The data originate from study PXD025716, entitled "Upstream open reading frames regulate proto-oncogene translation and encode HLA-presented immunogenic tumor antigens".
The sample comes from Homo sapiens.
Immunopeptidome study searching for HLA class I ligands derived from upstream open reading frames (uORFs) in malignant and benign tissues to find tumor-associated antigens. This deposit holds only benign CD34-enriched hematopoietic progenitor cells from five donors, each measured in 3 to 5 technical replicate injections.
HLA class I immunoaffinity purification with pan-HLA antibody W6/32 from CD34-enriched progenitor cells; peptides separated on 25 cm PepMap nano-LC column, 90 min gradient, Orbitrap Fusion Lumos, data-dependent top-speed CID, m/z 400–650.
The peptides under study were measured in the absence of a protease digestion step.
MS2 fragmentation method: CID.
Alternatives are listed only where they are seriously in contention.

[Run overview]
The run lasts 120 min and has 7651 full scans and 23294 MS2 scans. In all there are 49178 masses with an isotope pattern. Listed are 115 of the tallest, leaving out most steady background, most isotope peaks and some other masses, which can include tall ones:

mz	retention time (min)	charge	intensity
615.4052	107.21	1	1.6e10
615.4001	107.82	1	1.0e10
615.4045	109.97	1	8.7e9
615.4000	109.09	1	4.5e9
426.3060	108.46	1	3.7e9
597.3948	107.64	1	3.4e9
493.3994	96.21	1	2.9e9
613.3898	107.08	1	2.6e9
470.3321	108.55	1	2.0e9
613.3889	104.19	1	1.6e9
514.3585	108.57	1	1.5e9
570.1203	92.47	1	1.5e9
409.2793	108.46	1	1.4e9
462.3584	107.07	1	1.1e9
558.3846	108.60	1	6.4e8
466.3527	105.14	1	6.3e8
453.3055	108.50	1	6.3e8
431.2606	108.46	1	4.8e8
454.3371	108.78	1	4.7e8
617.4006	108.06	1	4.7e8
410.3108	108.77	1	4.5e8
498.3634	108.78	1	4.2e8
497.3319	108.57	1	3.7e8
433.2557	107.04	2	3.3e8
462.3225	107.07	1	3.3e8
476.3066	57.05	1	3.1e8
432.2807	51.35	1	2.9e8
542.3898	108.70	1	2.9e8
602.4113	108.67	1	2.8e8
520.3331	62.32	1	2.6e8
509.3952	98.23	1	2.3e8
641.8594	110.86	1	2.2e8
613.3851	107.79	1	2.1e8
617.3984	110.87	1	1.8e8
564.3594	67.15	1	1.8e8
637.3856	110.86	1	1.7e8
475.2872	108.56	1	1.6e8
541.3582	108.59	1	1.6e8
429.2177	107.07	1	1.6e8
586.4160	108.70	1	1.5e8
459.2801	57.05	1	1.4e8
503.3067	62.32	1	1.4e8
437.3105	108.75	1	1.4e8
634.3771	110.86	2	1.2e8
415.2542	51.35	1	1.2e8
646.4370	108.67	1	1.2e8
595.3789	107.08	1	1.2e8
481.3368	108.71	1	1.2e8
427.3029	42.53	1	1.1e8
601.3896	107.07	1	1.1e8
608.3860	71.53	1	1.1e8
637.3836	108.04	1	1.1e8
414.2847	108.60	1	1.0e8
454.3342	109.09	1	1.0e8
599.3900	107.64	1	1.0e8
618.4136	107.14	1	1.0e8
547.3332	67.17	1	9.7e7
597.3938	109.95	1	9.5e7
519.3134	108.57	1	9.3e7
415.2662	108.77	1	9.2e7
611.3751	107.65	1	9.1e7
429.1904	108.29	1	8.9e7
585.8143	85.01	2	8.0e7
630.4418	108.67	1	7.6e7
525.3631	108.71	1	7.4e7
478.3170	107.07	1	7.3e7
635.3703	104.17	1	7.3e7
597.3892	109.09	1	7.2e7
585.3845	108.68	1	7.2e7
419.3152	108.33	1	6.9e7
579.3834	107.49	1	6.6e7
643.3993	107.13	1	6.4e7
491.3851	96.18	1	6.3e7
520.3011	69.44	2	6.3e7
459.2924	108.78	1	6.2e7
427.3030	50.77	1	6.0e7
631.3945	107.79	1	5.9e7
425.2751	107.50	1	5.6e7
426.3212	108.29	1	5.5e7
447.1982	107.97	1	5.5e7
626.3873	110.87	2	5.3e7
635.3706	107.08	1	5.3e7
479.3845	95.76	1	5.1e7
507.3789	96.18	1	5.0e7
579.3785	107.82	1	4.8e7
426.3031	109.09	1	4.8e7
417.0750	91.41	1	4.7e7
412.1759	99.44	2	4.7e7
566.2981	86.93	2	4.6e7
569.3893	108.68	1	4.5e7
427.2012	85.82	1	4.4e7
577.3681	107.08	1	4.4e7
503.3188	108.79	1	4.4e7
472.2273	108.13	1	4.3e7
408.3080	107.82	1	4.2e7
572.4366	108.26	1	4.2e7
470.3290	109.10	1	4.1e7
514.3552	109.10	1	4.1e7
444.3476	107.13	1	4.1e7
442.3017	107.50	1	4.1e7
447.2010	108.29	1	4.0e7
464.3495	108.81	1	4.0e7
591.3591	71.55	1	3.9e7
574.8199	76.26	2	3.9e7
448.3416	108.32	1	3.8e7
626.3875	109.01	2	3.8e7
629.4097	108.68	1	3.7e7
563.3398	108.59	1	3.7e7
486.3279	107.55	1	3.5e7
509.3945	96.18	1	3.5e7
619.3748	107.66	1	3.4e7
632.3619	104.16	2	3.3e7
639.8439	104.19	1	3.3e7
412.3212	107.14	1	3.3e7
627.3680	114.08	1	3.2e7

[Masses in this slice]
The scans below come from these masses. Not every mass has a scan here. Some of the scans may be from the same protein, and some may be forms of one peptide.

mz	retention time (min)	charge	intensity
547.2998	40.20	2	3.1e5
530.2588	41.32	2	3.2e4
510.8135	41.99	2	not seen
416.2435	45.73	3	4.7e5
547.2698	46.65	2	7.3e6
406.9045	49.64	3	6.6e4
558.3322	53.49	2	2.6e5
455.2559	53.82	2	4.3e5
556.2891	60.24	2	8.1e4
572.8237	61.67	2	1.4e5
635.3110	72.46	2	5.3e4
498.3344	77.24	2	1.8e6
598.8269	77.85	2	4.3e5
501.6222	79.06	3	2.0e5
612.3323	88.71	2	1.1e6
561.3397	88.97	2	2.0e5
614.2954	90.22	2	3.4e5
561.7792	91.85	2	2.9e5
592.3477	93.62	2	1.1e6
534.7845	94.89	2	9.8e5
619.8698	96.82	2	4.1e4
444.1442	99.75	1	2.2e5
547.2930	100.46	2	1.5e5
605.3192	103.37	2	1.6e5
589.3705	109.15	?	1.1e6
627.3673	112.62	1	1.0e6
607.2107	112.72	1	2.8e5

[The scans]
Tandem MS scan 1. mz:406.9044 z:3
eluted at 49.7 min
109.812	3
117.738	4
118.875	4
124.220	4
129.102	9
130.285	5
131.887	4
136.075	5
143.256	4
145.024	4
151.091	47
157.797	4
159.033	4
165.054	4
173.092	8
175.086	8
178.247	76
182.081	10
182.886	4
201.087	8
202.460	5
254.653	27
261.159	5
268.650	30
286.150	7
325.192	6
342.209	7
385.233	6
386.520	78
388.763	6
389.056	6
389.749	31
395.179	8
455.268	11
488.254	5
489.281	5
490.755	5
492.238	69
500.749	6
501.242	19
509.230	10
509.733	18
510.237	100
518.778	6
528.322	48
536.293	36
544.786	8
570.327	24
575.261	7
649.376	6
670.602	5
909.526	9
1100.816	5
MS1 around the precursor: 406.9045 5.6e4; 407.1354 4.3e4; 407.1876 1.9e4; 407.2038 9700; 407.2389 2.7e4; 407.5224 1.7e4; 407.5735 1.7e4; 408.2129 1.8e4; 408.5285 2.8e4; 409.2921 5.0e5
Assigned peaks:
* 182.081 = y1+ +Y
* 570.327 = y4+ +FLK
* 342.209 = y5++ +L
* 286.150 = b2+ +RE
* 536.293 = b4+ +LH
* 268.650 = b4++
* 649.376 = b5+ +L
* 325.192 = b5++
* 909.526 = b7+ +FL
* 455.268 = b7++
* 136.075 = imm(Y)
Ranking:
  RELHLFLKY [0.99]
Source protein: AMP deaminase 3 (AMPD3, Q01432)

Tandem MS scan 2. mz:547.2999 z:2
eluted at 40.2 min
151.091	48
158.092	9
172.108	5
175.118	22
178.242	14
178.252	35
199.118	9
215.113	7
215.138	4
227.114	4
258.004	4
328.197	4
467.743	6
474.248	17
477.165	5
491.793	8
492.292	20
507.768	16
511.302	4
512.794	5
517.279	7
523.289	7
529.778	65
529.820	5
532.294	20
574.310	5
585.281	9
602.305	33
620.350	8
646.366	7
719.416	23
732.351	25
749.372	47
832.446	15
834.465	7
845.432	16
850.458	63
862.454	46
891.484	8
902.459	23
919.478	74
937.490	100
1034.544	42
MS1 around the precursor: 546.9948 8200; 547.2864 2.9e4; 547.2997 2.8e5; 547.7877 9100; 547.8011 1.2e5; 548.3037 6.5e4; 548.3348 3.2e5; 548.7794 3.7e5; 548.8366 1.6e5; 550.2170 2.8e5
Assigned peaks:
* 175.118 = y1+ +R
* 492.292 = y4+ +FIG
* 620.350 = y5+ +Q
* 719.416 = y6+ +V
* 850.458 = y7+ +M
* 937.490 = y8+ +S
* 474.248 = b4+
* 602.305 = b5+ +Q
* 749.372 = b6+ +F
* 862.454 = b7+ +I
* 919.478 = b8+ +G
* 158.092 = y1-NH3+
* 215.113 = y2-NH3+
* 328.197 = y3-NH3+
* 227.114 = b2-NH3+
* 585.281 = b5-NH3+
* 732.351 = b6-NH3+
* 845.432 = b7-NH3+
* 902.459 = b8-NH3+
* 574.310 = a5+
* 834.465 = a7+
* 891.484 = a8+
Ranking:
  RSMVQFIGR [0.99]
Source protein: Mitochondrial carrier homolog 2 (MTCH2, Q9Y6C9)

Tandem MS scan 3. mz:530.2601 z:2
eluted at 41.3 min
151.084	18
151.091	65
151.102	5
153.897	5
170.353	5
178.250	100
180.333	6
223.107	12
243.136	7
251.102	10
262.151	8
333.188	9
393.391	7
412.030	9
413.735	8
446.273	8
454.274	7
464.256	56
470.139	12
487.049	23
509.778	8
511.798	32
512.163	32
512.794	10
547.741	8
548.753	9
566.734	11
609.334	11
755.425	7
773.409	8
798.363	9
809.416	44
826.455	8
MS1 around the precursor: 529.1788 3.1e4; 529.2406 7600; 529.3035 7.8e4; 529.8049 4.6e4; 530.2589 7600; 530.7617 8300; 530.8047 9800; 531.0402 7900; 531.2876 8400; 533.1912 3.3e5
Assigned peaks:
* 262.151 = y2+ +SR
* 333.188 = y3+ +A
* 446.273 = y4+ +I
* 609.334 = y5+ +Y
* 809.416 = y7+ +AE
* 251.102 = b2+ +SY
* 798.363 = b7+
* 223.107 = a2+
Ranking:
  SYAEYIASR [0.99]
Source protein: AMMECR1-like protein (AMMECR1L, Q6DCA0)

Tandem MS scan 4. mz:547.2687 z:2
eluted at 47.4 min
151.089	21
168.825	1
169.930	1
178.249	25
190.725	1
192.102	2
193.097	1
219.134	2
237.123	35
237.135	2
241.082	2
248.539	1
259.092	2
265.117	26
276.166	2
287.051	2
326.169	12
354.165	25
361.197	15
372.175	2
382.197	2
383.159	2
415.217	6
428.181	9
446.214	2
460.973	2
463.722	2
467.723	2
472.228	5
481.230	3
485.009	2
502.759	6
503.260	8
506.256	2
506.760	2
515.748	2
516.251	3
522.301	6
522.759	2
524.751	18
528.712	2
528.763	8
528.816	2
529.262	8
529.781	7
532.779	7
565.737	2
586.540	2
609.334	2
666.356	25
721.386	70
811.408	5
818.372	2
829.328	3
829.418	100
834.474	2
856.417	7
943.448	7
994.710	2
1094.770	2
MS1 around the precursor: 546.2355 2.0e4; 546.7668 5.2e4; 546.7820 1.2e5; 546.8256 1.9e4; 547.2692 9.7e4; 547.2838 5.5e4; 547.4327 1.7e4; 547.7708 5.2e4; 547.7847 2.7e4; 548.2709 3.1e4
Assigned peaks:
* 276.166 = y2+ +TR
* 522.301 = y4+ +FV
* 609.334 = y5+ +S
* 666.356 = y6+ +G
* 829.418 = y7+ +Y
* 415.217 = y7++
* 265.117 = b2+ +TY
* 428.181 = b3+ +Y
* 818.372 = b7+
* 811.408 = y7-H2O+
* 237.123 = a2+
Ranking:
  TYYGSFVTR [0.99]
Source protein: Eukaryotic translation initiation factor 3 subunit H (EIF3H, O15372)

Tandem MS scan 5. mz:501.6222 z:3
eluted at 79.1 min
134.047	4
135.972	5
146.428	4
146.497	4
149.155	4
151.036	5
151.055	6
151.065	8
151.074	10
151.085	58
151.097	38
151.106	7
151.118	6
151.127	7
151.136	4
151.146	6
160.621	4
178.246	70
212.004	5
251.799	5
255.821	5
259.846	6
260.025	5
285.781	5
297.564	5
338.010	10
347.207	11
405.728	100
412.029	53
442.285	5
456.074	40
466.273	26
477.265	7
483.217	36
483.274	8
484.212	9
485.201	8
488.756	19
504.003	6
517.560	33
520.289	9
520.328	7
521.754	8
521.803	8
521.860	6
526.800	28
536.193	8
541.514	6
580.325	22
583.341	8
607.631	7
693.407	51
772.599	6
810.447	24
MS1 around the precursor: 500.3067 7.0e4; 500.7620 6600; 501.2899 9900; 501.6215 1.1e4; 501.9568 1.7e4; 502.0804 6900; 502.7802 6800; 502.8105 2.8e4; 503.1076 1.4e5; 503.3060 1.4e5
Assigned peaks:
* 810.447 = y6+
* 405.728 = y6++
* 580.325 = b4+
* 693.407 = b5+ +L
* 347.207 = b5++
* 477.265 = b7++ +PY
* 526.800 = b8++ +V
* 583.341 = b9++ +I
Ranking:
  RYFILPYVIYR [0.99]
Source protein: Dol-P-Glc:Glc(2)Man(9)GlcNAc(2)-PP-Dol alpha-1,2-glucosyltransferase (ALG10B, Q5I7T1) (or a close relative)

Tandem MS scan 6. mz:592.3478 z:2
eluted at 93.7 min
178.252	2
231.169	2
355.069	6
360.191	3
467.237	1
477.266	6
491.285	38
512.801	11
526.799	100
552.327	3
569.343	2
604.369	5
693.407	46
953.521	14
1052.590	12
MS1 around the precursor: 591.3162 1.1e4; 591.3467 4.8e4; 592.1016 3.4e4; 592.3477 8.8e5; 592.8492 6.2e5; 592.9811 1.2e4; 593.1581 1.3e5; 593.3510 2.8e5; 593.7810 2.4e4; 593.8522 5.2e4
Relative to scan 5, the neutral mass is about 319.16 Da lighter. The peaks in common include scan 5's b5+, b7++ and b8++. Moved by the same mass: scan 5's y6+ to 491.285 (y4+ here).
Assigned peaks:
* 231.169 = y2+ +VI
* 491.285 = y4+ +PY
* 604.369 = y5+ +L
* 467.237 = b3+ +RYF
* 693.407 = b5+ +IL
* 953.521 = b7+ +PY
* 477.266 = b7++
* 1052.590 = b8+ +V
* 526.799 = b8++
* 360.191 = internal PYV
Ranking:
  RYFILPYVI [0.99]
Source protein: Dol-P-Glc:Glc(2)Man(9)GlcNAc(2)-PP-Dol alpha-1,2-glucosyltransferase (ALG10B, Q5I7T1) (or a close relative)

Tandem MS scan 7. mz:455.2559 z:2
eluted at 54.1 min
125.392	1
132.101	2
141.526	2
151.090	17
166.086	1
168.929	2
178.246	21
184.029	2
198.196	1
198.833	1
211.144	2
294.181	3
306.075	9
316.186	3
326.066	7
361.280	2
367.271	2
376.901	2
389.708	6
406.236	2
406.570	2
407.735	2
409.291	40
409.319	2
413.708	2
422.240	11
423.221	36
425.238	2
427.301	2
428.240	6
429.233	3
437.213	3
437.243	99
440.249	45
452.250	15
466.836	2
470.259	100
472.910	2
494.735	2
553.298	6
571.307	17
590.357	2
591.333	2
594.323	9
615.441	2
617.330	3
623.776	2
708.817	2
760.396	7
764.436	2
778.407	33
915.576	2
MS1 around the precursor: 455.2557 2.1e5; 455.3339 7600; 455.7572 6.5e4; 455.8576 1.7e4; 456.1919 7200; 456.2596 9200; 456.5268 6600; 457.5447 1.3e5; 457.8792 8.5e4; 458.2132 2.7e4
Assigned peaks:
* 132.101 = y1+ +I
* 316.186 = y3+ +PS
* 470.259 = y5+ +PG
* 571.307 = y6+ +T
* 440.249 = b4+
* 594.323 = b6+ +PG
* 778.407 = b8+ +PS
* 452.250 = y5-H2O+
* 553.298 = y6-H2O+
* 422.240 = b4-H2O+
* 423.221 = b4-NH3+
* 760.396 = b8-H2O+
* 211.144 = internal PI
Ranking:
  QPITPGPSI [0.99]
Source protein: Lysine-specific histone demethylase 1A (KDM1A, O60341)

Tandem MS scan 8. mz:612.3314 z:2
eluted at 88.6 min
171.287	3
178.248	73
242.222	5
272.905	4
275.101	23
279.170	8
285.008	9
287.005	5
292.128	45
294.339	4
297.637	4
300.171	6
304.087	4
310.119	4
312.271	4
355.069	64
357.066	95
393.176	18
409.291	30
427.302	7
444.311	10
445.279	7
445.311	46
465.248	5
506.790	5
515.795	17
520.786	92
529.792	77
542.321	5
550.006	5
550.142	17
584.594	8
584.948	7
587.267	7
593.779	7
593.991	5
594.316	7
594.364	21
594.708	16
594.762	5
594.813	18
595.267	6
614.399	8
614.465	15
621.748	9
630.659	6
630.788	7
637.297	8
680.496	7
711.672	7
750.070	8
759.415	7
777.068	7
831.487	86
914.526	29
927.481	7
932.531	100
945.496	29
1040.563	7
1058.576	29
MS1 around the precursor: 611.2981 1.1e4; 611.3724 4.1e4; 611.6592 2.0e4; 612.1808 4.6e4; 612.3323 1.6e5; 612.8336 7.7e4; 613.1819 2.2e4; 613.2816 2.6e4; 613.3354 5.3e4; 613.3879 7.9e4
Assigned peaks:
* 279.170 = y2+ +LF
* 465.248 = y3+ +W
* 831.487 = y6+ +PRL
* 932.531 = y7+ +T
* 292.128 = b2+ +YQ
* 393.176 = b3+ +T
* 759.415 = b6+ +PRL
* 945.496 = b7+ +W
* 1058.576 = b8+ +L
* 529.792 = b8++
* 914.526 = y7-H2O+
* 275.101 = b2-NH3+
* 927.481 = b7-H2O+
* 1040.563 = b8-H2O+
* 520.786 = b8-H2O++
* 300.171 = internal LW
Ranking:
  YQTPRLWLF [0.99]
Source protein: Ubiquitin-like-conjugating enzyme ATG3 (ATG3, Q9NT62)

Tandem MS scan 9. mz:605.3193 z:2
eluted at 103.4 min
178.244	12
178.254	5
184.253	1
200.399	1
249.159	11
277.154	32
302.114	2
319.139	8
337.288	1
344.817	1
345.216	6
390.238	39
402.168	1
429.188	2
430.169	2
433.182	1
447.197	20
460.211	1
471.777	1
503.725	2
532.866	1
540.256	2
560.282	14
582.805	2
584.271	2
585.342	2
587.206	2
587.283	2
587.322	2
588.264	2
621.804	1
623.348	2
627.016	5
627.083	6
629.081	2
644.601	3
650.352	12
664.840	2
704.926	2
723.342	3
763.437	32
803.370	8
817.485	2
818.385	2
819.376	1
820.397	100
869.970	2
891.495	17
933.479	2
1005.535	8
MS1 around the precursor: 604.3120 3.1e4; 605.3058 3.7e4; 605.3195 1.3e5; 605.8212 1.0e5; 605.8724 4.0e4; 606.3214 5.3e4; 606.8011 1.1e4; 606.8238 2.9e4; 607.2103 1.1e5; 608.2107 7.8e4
Assigned peaks:
* 319.139 = y2+ +NW
* 447.197 = y3+ +Q
* 560.282 = y4+ +L
* 723.342 = y5+ +Y
* 820.397 = y6+ +P
* 933.479 = y7+ +L
* 277.154 = b2+ +IY
* 390.238 = b3+ +L
* 650.352 = b5+ +PY
* 763.437 = b6+ +L
* 891.495 = b7+ +Q
* 1005.535 = b8+ +N
* 302.114 = y2-NH3+
* 429.188 = y3-H2O+
* 430.169 = y3-NH3+
* 803.370 = y6-NH3+
* 249.159 = a2+
Ranking:
  IYLPYLQNW [0.99]
Source protein: Ubiquitin-conjugating enzyme E2 variant 3 (UEVLD, Q8IX04)

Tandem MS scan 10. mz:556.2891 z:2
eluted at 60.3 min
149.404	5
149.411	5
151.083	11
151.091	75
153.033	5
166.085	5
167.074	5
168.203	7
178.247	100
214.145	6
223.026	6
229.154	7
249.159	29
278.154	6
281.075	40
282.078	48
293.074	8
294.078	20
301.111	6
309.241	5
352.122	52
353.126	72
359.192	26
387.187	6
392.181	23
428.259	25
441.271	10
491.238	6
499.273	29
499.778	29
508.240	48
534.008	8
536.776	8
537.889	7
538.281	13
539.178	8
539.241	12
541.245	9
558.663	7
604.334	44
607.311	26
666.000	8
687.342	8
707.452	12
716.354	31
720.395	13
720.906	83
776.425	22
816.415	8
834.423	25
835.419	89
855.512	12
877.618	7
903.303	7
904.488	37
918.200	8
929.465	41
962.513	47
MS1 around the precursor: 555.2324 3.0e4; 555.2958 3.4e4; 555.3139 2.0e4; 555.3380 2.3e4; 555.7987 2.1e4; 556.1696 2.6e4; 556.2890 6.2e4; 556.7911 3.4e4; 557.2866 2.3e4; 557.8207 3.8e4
Assigned peaks:
* 278.154 = y2+ +KM
* 508.240 = y4+ +TE
* 607.311 = y5+ +V
* 720.395 = y6+ +L
* 835.419 = y7+ +D
* 392.181 = b3+ +LYD
* 604.334 = b5+ +LV
* 834.423 = b7+ +TE
* 962.513 = b8+ +K
* 491.238 = y8-NH3++
* 816.415 = b7-H2O+
* 249.159 = a2+
* 359.192 = internal TEK
Ranking:
  LYDLVTEKM [0.99]
Source protein: Nucleotide exchange factor SIL1 (SIL1, Q9H173)

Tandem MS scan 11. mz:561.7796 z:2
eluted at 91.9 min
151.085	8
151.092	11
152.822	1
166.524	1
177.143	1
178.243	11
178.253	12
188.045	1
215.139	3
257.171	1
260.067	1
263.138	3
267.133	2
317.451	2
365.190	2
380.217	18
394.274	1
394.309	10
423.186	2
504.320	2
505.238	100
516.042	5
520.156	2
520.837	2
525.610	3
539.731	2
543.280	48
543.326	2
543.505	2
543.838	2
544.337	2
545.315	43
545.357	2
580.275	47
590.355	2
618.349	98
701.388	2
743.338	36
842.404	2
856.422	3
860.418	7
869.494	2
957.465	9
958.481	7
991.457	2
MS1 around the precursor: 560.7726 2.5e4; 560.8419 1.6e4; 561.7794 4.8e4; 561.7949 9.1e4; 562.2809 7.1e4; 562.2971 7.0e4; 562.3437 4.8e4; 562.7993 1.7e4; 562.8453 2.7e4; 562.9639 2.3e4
Assigned peaks:
* 267.133 = y2+ +TF
* 380.217 = y3+ +L
* 543.280 = y4+ +Y
* 860.418 = y7+ +PGY
* 263.138 = b2+ +VY
* 580.275 = b5+ +PGY
* 743.338 = b6+ +Y
* 856.422 = b7+ +L
* 957.465 = b8+ +T
* 842.404 = y7-H2O+
Ranking:
  VYPGYYLTF [0.99]
Source protein: Membrane-bound glycerophospholipid O-acyltransferase 2 (MBOAT2, Q6ZWT7)

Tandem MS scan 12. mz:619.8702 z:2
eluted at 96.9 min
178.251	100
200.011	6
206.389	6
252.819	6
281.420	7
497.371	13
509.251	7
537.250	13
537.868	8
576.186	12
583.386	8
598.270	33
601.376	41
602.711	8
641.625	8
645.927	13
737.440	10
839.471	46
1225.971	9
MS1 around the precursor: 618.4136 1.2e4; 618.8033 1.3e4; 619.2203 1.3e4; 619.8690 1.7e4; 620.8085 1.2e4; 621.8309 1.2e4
Assigned peaks: nothing assigned
Ranking: none found

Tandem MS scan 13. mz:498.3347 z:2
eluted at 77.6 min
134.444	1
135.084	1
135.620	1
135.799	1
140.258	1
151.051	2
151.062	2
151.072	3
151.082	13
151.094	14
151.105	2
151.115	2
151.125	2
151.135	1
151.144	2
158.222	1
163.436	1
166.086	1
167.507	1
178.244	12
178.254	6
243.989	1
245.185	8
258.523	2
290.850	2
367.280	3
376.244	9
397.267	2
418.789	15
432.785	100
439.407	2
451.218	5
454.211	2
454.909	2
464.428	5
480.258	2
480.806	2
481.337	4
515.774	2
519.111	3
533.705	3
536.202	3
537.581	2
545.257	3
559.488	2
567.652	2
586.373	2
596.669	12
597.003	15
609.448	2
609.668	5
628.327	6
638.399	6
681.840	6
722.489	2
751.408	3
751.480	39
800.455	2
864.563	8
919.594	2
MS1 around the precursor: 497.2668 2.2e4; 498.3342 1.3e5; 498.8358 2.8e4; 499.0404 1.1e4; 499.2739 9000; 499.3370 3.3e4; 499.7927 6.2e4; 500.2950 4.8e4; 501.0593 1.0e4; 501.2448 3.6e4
Assigned peaks: nothing assigned
Ranking: no peptide assigned

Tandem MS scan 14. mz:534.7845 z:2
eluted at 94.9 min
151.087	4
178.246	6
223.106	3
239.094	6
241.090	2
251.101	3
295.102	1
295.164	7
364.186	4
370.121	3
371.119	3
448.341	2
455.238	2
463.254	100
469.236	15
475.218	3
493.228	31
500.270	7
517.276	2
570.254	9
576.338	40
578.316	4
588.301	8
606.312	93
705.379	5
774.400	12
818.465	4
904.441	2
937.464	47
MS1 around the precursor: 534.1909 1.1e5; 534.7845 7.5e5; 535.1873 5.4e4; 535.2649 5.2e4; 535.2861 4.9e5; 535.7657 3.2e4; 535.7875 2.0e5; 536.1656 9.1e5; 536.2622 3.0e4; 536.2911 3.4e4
Assigned peaks:
* 295.164 = y2+ +YL
* 463.254 = y4+ +PA
* 576.338 = y5+ +L
* 705.379 = y6+ +E
* 818.465 = y7+ +I
* 251.101 = b2+ +SY
* 364.186 = b3+ +I
* 493.228 = b4+ +E
* 606.312 = b5+ +L
* 774.400 = b7+ +PA
* 937.464 = b8+ +Y
* 475.218 = b4-H2O+
* 588.301 = b5-H2O+
* 223.106 = a2+
* 578.316 = a5+
Ranking:
  SYIELPAYL [0.99]
Source protein: Lysosomal-associated transmembrane protein 5 (LAPTM5, Q13571)

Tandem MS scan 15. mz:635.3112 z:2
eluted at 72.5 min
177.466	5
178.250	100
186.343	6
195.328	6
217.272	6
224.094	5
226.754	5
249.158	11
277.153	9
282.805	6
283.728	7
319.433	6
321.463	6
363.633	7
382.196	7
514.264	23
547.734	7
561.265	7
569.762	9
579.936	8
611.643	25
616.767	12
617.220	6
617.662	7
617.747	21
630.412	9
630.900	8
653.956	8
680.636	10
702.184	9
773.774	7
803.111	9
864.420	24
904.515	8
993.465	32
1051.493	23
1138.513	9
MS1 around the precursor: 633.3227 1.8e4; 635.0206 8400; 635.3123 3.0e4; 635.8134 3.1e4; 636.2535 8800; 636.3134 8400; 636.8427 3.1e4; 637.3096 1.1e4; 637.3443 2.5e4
Assigned peaks:
* 382.196 = y3+ +YSL
* 864.420 = y7+
* 993.465 = y8+ +E
* 277.153 = b2+ +IY
* 1051.493 = b8+
* 1138.513 = b9+ +S
* 569.762 = b9++
* 249.158 = a2+
Ranking:
  IYEPHFTYSL [0.99]
Source protein: Dematin (DMTN, Q08495)

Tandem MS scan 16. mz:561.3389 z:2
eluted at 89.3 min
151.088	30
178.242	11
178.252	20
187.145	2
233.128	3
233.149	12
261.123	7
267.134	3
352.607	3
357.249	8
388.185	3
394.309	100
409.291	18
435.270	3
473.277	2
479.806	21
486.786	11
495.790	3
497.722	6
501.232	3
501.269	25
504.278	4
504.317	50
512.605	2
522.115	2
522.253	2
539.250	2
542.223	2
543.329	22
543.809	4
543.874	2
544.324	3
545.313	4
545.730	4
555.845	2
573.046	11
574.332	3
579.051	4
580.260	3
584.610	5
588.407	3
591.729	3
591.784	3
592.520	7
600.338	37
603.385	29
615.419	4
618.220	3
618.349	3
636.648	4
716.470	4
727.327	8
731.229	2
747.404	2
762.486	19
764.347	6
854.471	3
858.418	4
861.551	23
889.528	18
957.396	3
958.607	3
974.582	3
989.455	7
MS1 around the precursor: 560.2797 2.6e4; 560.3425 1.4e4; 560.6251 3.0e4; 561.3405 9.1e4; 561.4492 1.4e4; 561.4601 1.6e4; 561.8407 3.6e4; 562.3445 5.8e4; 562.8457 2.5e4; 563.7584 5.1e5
Assigned peaks:
* 233.149 = y2+ +TL
* 615.419 = y5+ +RIL
* 762.486 = y6+ +F
* 861.551 = y7+ +V
* 958.607 = y8+ +P
* 479.806 = y8++
* 261.123 = b2+ +YP
* 889.528 = b7+
* 495.790 = b8++ +T
* 486.786 = b8-H2O++
* 233.128 = a2+
Ranking:
  YPVFRILTL [0.99]
Source protein: Butyrophilin subfamily 3 member A3 (BTN3A3, O00478) (or a close relative)
Looks chimeric with: EYLIVFPKL/2 at m/z 561.33, with y3+ 357.249, y4+ 504.317, y5+ 603.385, b5+ 618.349, y6+ 716.470

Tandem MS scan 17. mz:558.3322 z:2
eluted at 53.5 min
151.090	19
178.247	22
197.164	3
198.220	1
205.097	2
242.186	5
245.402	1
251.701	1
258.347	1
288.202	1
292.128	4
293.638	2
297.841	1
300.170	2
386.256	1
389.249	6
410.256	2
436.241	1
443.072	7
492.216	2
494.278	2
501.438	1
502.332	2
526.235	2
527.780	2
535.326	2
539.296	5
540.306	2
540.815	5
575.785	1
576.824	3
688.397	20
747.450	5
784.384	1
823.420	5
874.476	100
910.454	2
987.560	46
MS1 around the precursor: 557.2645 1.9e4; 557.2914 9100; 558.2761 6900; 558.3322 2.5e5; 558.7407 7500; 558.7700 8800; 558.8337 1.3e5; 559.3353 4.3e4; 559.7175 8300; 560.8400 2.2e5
Assigned peaks:
* 288.202 = y2+ +LR
* 389.249 = y3+ +T
* 502.332 = y4+ +L
* 688.397 = y6+ +EG
* 874.476 = y7+ +W
* 987.560 = y8+ +I
* 494.278 = y8++
* 242.186 = b2+ +KI
* 410.256 = b3-H2O+
* 539.296 = b4-H2O+
* 300.170 = internal IW
Ranking:
  KIWEGLTLR [0.99]
Source protein: Mesoderm-specific transcript homolog protein (MEST, Q5EB52)

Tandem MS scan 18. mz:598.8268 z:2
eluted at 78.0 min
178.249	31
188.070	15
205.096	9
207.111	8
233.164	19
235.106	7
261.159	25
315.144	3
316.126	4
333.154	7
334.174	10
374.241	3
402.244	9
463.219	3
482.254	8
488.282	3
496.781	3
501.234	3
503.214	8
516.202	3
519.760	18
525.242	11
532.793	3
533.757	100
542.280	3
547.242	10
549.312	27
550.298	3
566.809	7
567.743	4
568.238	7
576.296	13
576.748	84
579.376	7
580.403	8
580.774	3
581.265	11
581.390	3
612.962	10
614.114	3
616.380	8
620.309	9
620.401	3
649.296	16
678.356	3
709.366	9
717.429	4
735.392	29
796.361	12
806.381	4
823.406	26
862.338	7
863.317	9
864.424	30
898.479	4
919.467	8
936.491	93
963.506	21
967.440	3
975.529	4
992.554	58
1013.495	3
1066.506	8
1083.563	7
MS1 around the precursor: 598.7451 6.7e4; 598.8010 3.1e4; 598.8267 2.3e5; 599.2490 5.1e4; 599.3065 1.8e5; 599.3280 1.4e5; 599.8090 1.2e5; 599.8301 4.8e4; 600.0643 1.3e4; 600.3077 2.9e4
Assigned peaks:
* 205.096 = y1+ +W
* 333.154 = y2+ +Q
* 581.265 = y4+ +TF
* 709.366 = y5+ +K
* 823.406 = y6+ +N
* 936.491 = y7+ +L
* 1083.563 = y8+ +F
* 542.280 = y8++
* 261.159 = b2+ +IF
* 374.241 = b3+ +L
* 488.282 = b4+ +N
* 616.380 = b5+ +K
* 717.429 = b6+ +T
* 992.554 = b8+ +FQ
* 496.781 = b8++
* 315.144 = y2-H2O+
* 316.126 = y2-NH3+
* 806.381 = y6-NH3+
* 919.467 = y7-NH3+
* 975.529 = b8-NH3+
* 233.164 = a2+
Ranking:
  IFLNKTFQW [0.99]
Source protein: Dol-P-Glc:Glc(2)Man(9)GlcNAc(2)-PP-Dol alpha-1,2-glucosyltransferase (ALG10B, Q5I7T1) (or a close relative)
Looks chimeric with: AYVEWFNRL/2 at m/z 599.31, with b2+ 235.106, b3+ 334.174, y3+ 402.244, b4+ 463.219, y4+ 549.312, b5+ 649.296, y5+ 735.392, b6+ 796.361, y7+ 963.506, b8+ 1066.506

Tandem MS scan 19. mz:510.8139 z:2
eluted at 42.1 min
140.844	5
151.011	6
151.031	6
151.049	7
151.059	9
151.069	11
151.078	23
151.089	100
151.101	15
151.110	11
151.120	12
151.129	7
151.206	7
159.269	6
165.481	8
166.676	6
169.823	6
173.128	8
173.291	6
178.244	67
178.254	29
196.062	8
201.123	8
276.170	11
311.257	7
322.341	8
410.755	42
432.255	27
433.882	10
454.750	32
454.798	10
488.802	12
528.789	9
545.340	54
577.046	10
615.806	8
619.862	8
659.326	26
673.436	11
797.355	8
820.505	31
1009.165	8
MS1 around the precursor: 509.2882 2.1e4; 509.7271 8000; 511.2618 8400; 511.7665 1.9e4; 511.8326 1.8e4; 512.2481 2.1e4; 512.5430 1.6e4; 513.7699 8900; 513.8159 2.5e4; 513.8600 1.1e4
Assigned peaks:
* 432.255 = y4+
* 545.340 = y5+ +I
* 673.436 = y6+ +K
* 820.505 = y7+ +F
* 410.755 = y7++
* 201.123 = b2+ +TV
* 173.128 = a2+
Ranking:
  TVFKITVGR [0.99]
Source protein: TGF-beta-activated kinase 1 and MAP3K7-binding protein 3 (TAB3, Q8N5C8)

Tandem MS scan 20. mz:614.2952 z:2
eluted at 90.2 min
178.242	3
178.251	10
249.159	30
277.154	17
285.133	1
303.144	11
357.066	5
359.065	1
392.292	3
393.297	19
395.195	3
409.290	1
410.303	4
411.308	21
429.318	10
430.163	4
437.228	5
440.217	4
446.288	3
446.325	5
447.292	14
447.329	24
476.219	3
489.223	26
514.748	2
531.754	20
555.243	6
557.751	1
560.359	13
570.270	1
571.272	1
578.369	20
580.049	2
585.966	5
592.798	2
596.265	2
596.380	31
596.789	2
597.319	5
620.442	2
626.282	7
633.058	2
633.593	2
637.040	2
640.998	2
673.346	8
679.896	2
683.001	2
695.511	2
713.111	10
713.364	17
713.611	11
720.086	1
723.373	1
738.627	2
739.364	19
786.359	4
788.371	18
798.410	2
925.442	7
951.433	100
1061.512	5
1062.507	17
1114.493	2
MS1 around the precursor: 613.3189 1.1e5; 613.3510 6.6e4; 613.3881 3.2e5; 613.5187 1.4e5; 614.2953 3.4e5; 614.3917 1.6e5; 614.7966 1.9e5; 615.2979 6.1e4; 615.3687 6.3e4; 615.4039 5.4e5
Assigned peaks:
* 303.144 = y2+ +HF
* 489.223 = y3+ +W
* 673.346 = y5+ +AI
* 788.371 = y6+ +D
* 951.433 = y7+ +Y
* 476.219 = y7++
* 1114.493 = y8+ +Y
* 557.751 = y8++
* 277.154 = b2+ +LY
* 440.217 = b3+ +Y
* 555.243 = b4+ +D
* 626.282 = b5+ +A
* 739.364 = b6+ +I
* 925.442 = b7+ +W
* 1062.507 = b8+ +H
* 531.754 = b8++
* 285.133 = y2-H2O+
* 249.159 = a2+
* 437.228 = internal IWH
Ranking:
  LYYDAIWHF [0.99]
Source protein: Aquaporin-3 (AQP3, Q92482)

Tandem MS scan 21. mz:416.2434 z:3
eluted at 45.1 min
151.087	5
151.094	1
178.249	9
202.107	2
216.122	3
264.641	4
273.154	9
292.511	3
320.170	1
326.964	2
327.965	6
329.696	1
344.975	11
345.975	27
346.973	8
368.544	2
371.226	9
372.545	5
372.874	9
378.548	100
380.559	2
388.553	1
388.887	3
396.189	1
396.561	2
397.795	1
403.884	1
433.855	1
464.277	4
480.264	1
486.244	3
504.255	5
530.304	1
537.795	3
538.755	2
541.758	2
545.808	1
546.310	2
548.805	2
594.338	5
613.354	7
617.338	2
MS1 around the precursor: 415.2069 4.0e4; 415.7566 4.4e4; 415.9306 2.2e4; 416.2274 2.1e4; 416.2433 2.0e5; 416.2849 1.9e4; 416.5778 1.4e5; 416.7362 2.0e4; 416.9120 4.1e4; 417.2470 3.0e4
Assigned peaks:
* 464.277 = y7++
* 545.808 = y8++ +Y
* 320.170 = b2+ +RY
* 504.255 = b4+ +PS
* 617.338 = b5+ +L
* 480.264 = b7++ +WR
* 613.354 = y4-NH3+
* 486.244 = b4-H2O+
Ranking:
  RYPSLWRRL [0.90]
Source protein: SWI/SNF-related matrix-associated actin-dependent regulator of chromatin subfamily B member 1 (SMARCB1, Q12824)

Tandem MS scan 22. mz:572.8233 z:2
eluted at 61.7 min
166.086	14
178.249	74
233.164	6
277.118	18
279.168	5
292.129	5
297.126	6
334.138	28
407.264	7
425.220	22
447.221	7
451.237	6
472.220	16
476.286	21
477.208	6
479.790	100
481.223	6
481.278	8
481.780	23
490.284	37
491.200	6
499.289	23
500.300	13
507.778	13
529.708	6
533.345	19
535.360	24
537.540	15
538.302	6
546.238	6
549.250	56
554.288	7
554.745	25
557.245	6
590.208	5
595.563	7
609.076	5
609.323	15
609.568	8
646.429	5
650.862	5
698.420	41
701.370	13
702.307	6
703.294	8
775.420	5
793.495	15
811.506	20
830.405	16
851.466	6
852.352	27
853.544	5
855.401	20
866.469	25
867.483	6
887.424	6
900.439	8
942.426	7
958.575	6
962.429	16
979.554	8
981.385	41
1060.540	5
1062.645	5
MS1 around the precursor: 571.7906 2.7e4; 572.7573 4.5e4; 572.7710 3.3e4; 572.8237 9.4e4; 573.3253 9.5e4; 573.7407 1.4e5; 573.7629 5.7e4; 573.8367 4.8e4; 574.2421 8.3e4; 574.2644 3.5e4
Assigned peaks:
* 166.086 = y1+ +F
* 279.168 = y2+ +L
* 407.264 = y3+ +K
* 535.360 = y4+ +K
* 698.420 = y5+ +Y
* 811.506 = y6+ +L
* 958.575 = y7+ +F
* 479.790 = y7++
* 334.138 = b3+ +GEF
* 447.221 = b4+ +L
* 866.469 = b7+ +YKK
* 979.554 = b8+ +L
* 490.284 = b8++
* 481.278 = b8-H2O++
* 533.345 = internal LYKK
Ranking:
  GEFLYKKLF [0.99]
Source protein: Cohesin subunit SA-2 (STAG2, Q8N3U4)

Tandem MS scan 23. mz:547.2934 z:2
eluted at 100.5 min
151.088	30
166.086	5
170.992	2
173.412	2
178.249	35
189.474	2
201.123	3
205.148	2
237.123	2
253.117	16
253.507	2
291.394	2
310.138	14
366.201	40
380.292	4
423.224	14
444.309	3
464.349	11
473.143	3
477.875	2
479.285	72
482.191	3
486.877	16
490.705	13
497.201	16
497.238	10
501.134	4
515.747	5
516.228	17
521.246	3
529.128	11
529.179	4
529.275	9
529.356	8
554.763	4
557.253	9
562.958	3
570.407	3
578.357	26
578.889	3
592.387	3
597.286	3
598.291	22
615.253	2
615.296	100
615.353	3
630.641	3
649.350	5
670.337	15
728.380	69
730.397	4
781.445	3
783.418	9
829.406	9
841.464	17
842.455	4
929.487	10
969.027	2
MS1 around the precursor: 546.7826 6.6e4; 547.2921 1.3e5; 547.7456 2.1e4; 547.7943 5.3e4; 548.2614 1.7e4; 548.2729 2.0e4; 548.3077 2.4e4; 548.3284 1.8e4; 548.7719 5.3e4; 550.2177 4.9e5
Assigned peaks:
* 166.086 = y1+ +F
* 253.117 = y2+ +S
* 366.201 = y3+ +L
* 479.285 = y4+ +I
* 578.357 = y5+ +V
* 516.228 = b5+
* 615.296 = b6+ +V
* 728.380 = b7+ +I
* 841.464 = b8+ +L
* 597.286 = b6-H2O+
* 201.123 = internal LS
Ranking:
  GELSEVILSF [0.99]
Source protein: EMILIN-1 (EMILIN1, Q9Y6C2)
Looks chimeric with: AELDQLLSGF/2 at m/z 546.78, with y3+ 310.138, y4+ 423.224, b5+ 557.253, b6+ 670.337, b7+ 783.418

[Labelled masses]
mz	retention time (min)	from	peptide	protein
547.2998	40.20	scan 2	RSMVQFIGR	MTCH2
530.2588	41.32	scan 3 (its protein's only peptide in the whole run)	SYAEYIASR	AMMECR1L (rests on one peptide)
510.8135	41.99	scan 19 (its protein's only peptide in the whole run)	TVFKITVGR	TAB3 (rests on one peptide)
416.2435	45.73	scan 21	RYPSLWRRL	SMARCB1
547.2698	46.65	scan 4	TYYGSFVTR	EIF3H
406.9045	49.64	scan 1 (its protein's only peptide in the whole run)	RELHLFLKY	AMPD3 (rests on one peptide)
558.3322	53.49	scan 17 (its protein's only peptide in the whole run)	KIWEGLTLR	MEST (rests on one peptide)
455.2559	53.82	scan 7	QPITPGPSI	KDM1A
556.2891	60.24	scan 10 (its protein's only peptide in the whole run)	LYDLVTEKM	SIL1 (rests on one peptide)
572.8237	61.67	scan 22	GEFLYKKLF	STAG2
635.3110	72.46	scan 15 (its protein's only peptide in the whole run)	IYEPHFTYSL	DMTN (rests on one peptide)
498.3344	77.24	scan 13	no label	-
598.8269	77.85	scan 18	IFLNKTFQW	ALG10B (or a close relative)
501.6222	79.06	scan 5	RYFILPYVIYR	ALG10B (or a close relative)
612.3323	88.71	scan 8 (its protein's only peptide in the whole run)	YQTPRLWLF	ATG3 (rests on one peptide)
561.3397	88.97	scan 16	YPVFRILTL	BTN3A3 (or a close relative)
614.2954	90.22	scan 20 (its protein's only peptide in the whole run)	LYYDAIWHF	AQP3 (rests on one peptide)
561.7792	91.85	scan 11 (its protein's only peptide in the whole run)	VYPGYYLTF	MBOAT2 (rests on one peptide)
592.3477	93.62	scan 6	RYFILPYVI	ALG10B (or a close relative)
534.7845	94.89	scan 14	SYIELPAYL	LAPTM5
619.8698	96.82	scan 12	no label	-
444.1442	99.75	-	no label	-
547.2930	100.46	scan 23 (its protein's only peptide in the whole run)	GELSEVILSF	EMILIN1 (rests on one peptide)
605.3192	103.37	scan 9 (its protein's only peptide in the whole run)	IYLPYLQNW	UEVLD (rests on one peptide)
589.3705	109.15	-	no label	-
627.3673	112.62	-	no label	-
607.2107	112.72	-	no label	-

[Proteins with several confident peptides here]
- Scans 5, 6 and 18: 3 peptides of Dol-P-Glc:Glc(2)Man(9)GlcNAc(2)-PP-Dol alpha-1,2-glucosyltransferase (ALG10B, Q5I7T1). These scans cover residues 416-426 and 454-462 of its 473 residues. Each could also come from a close relative.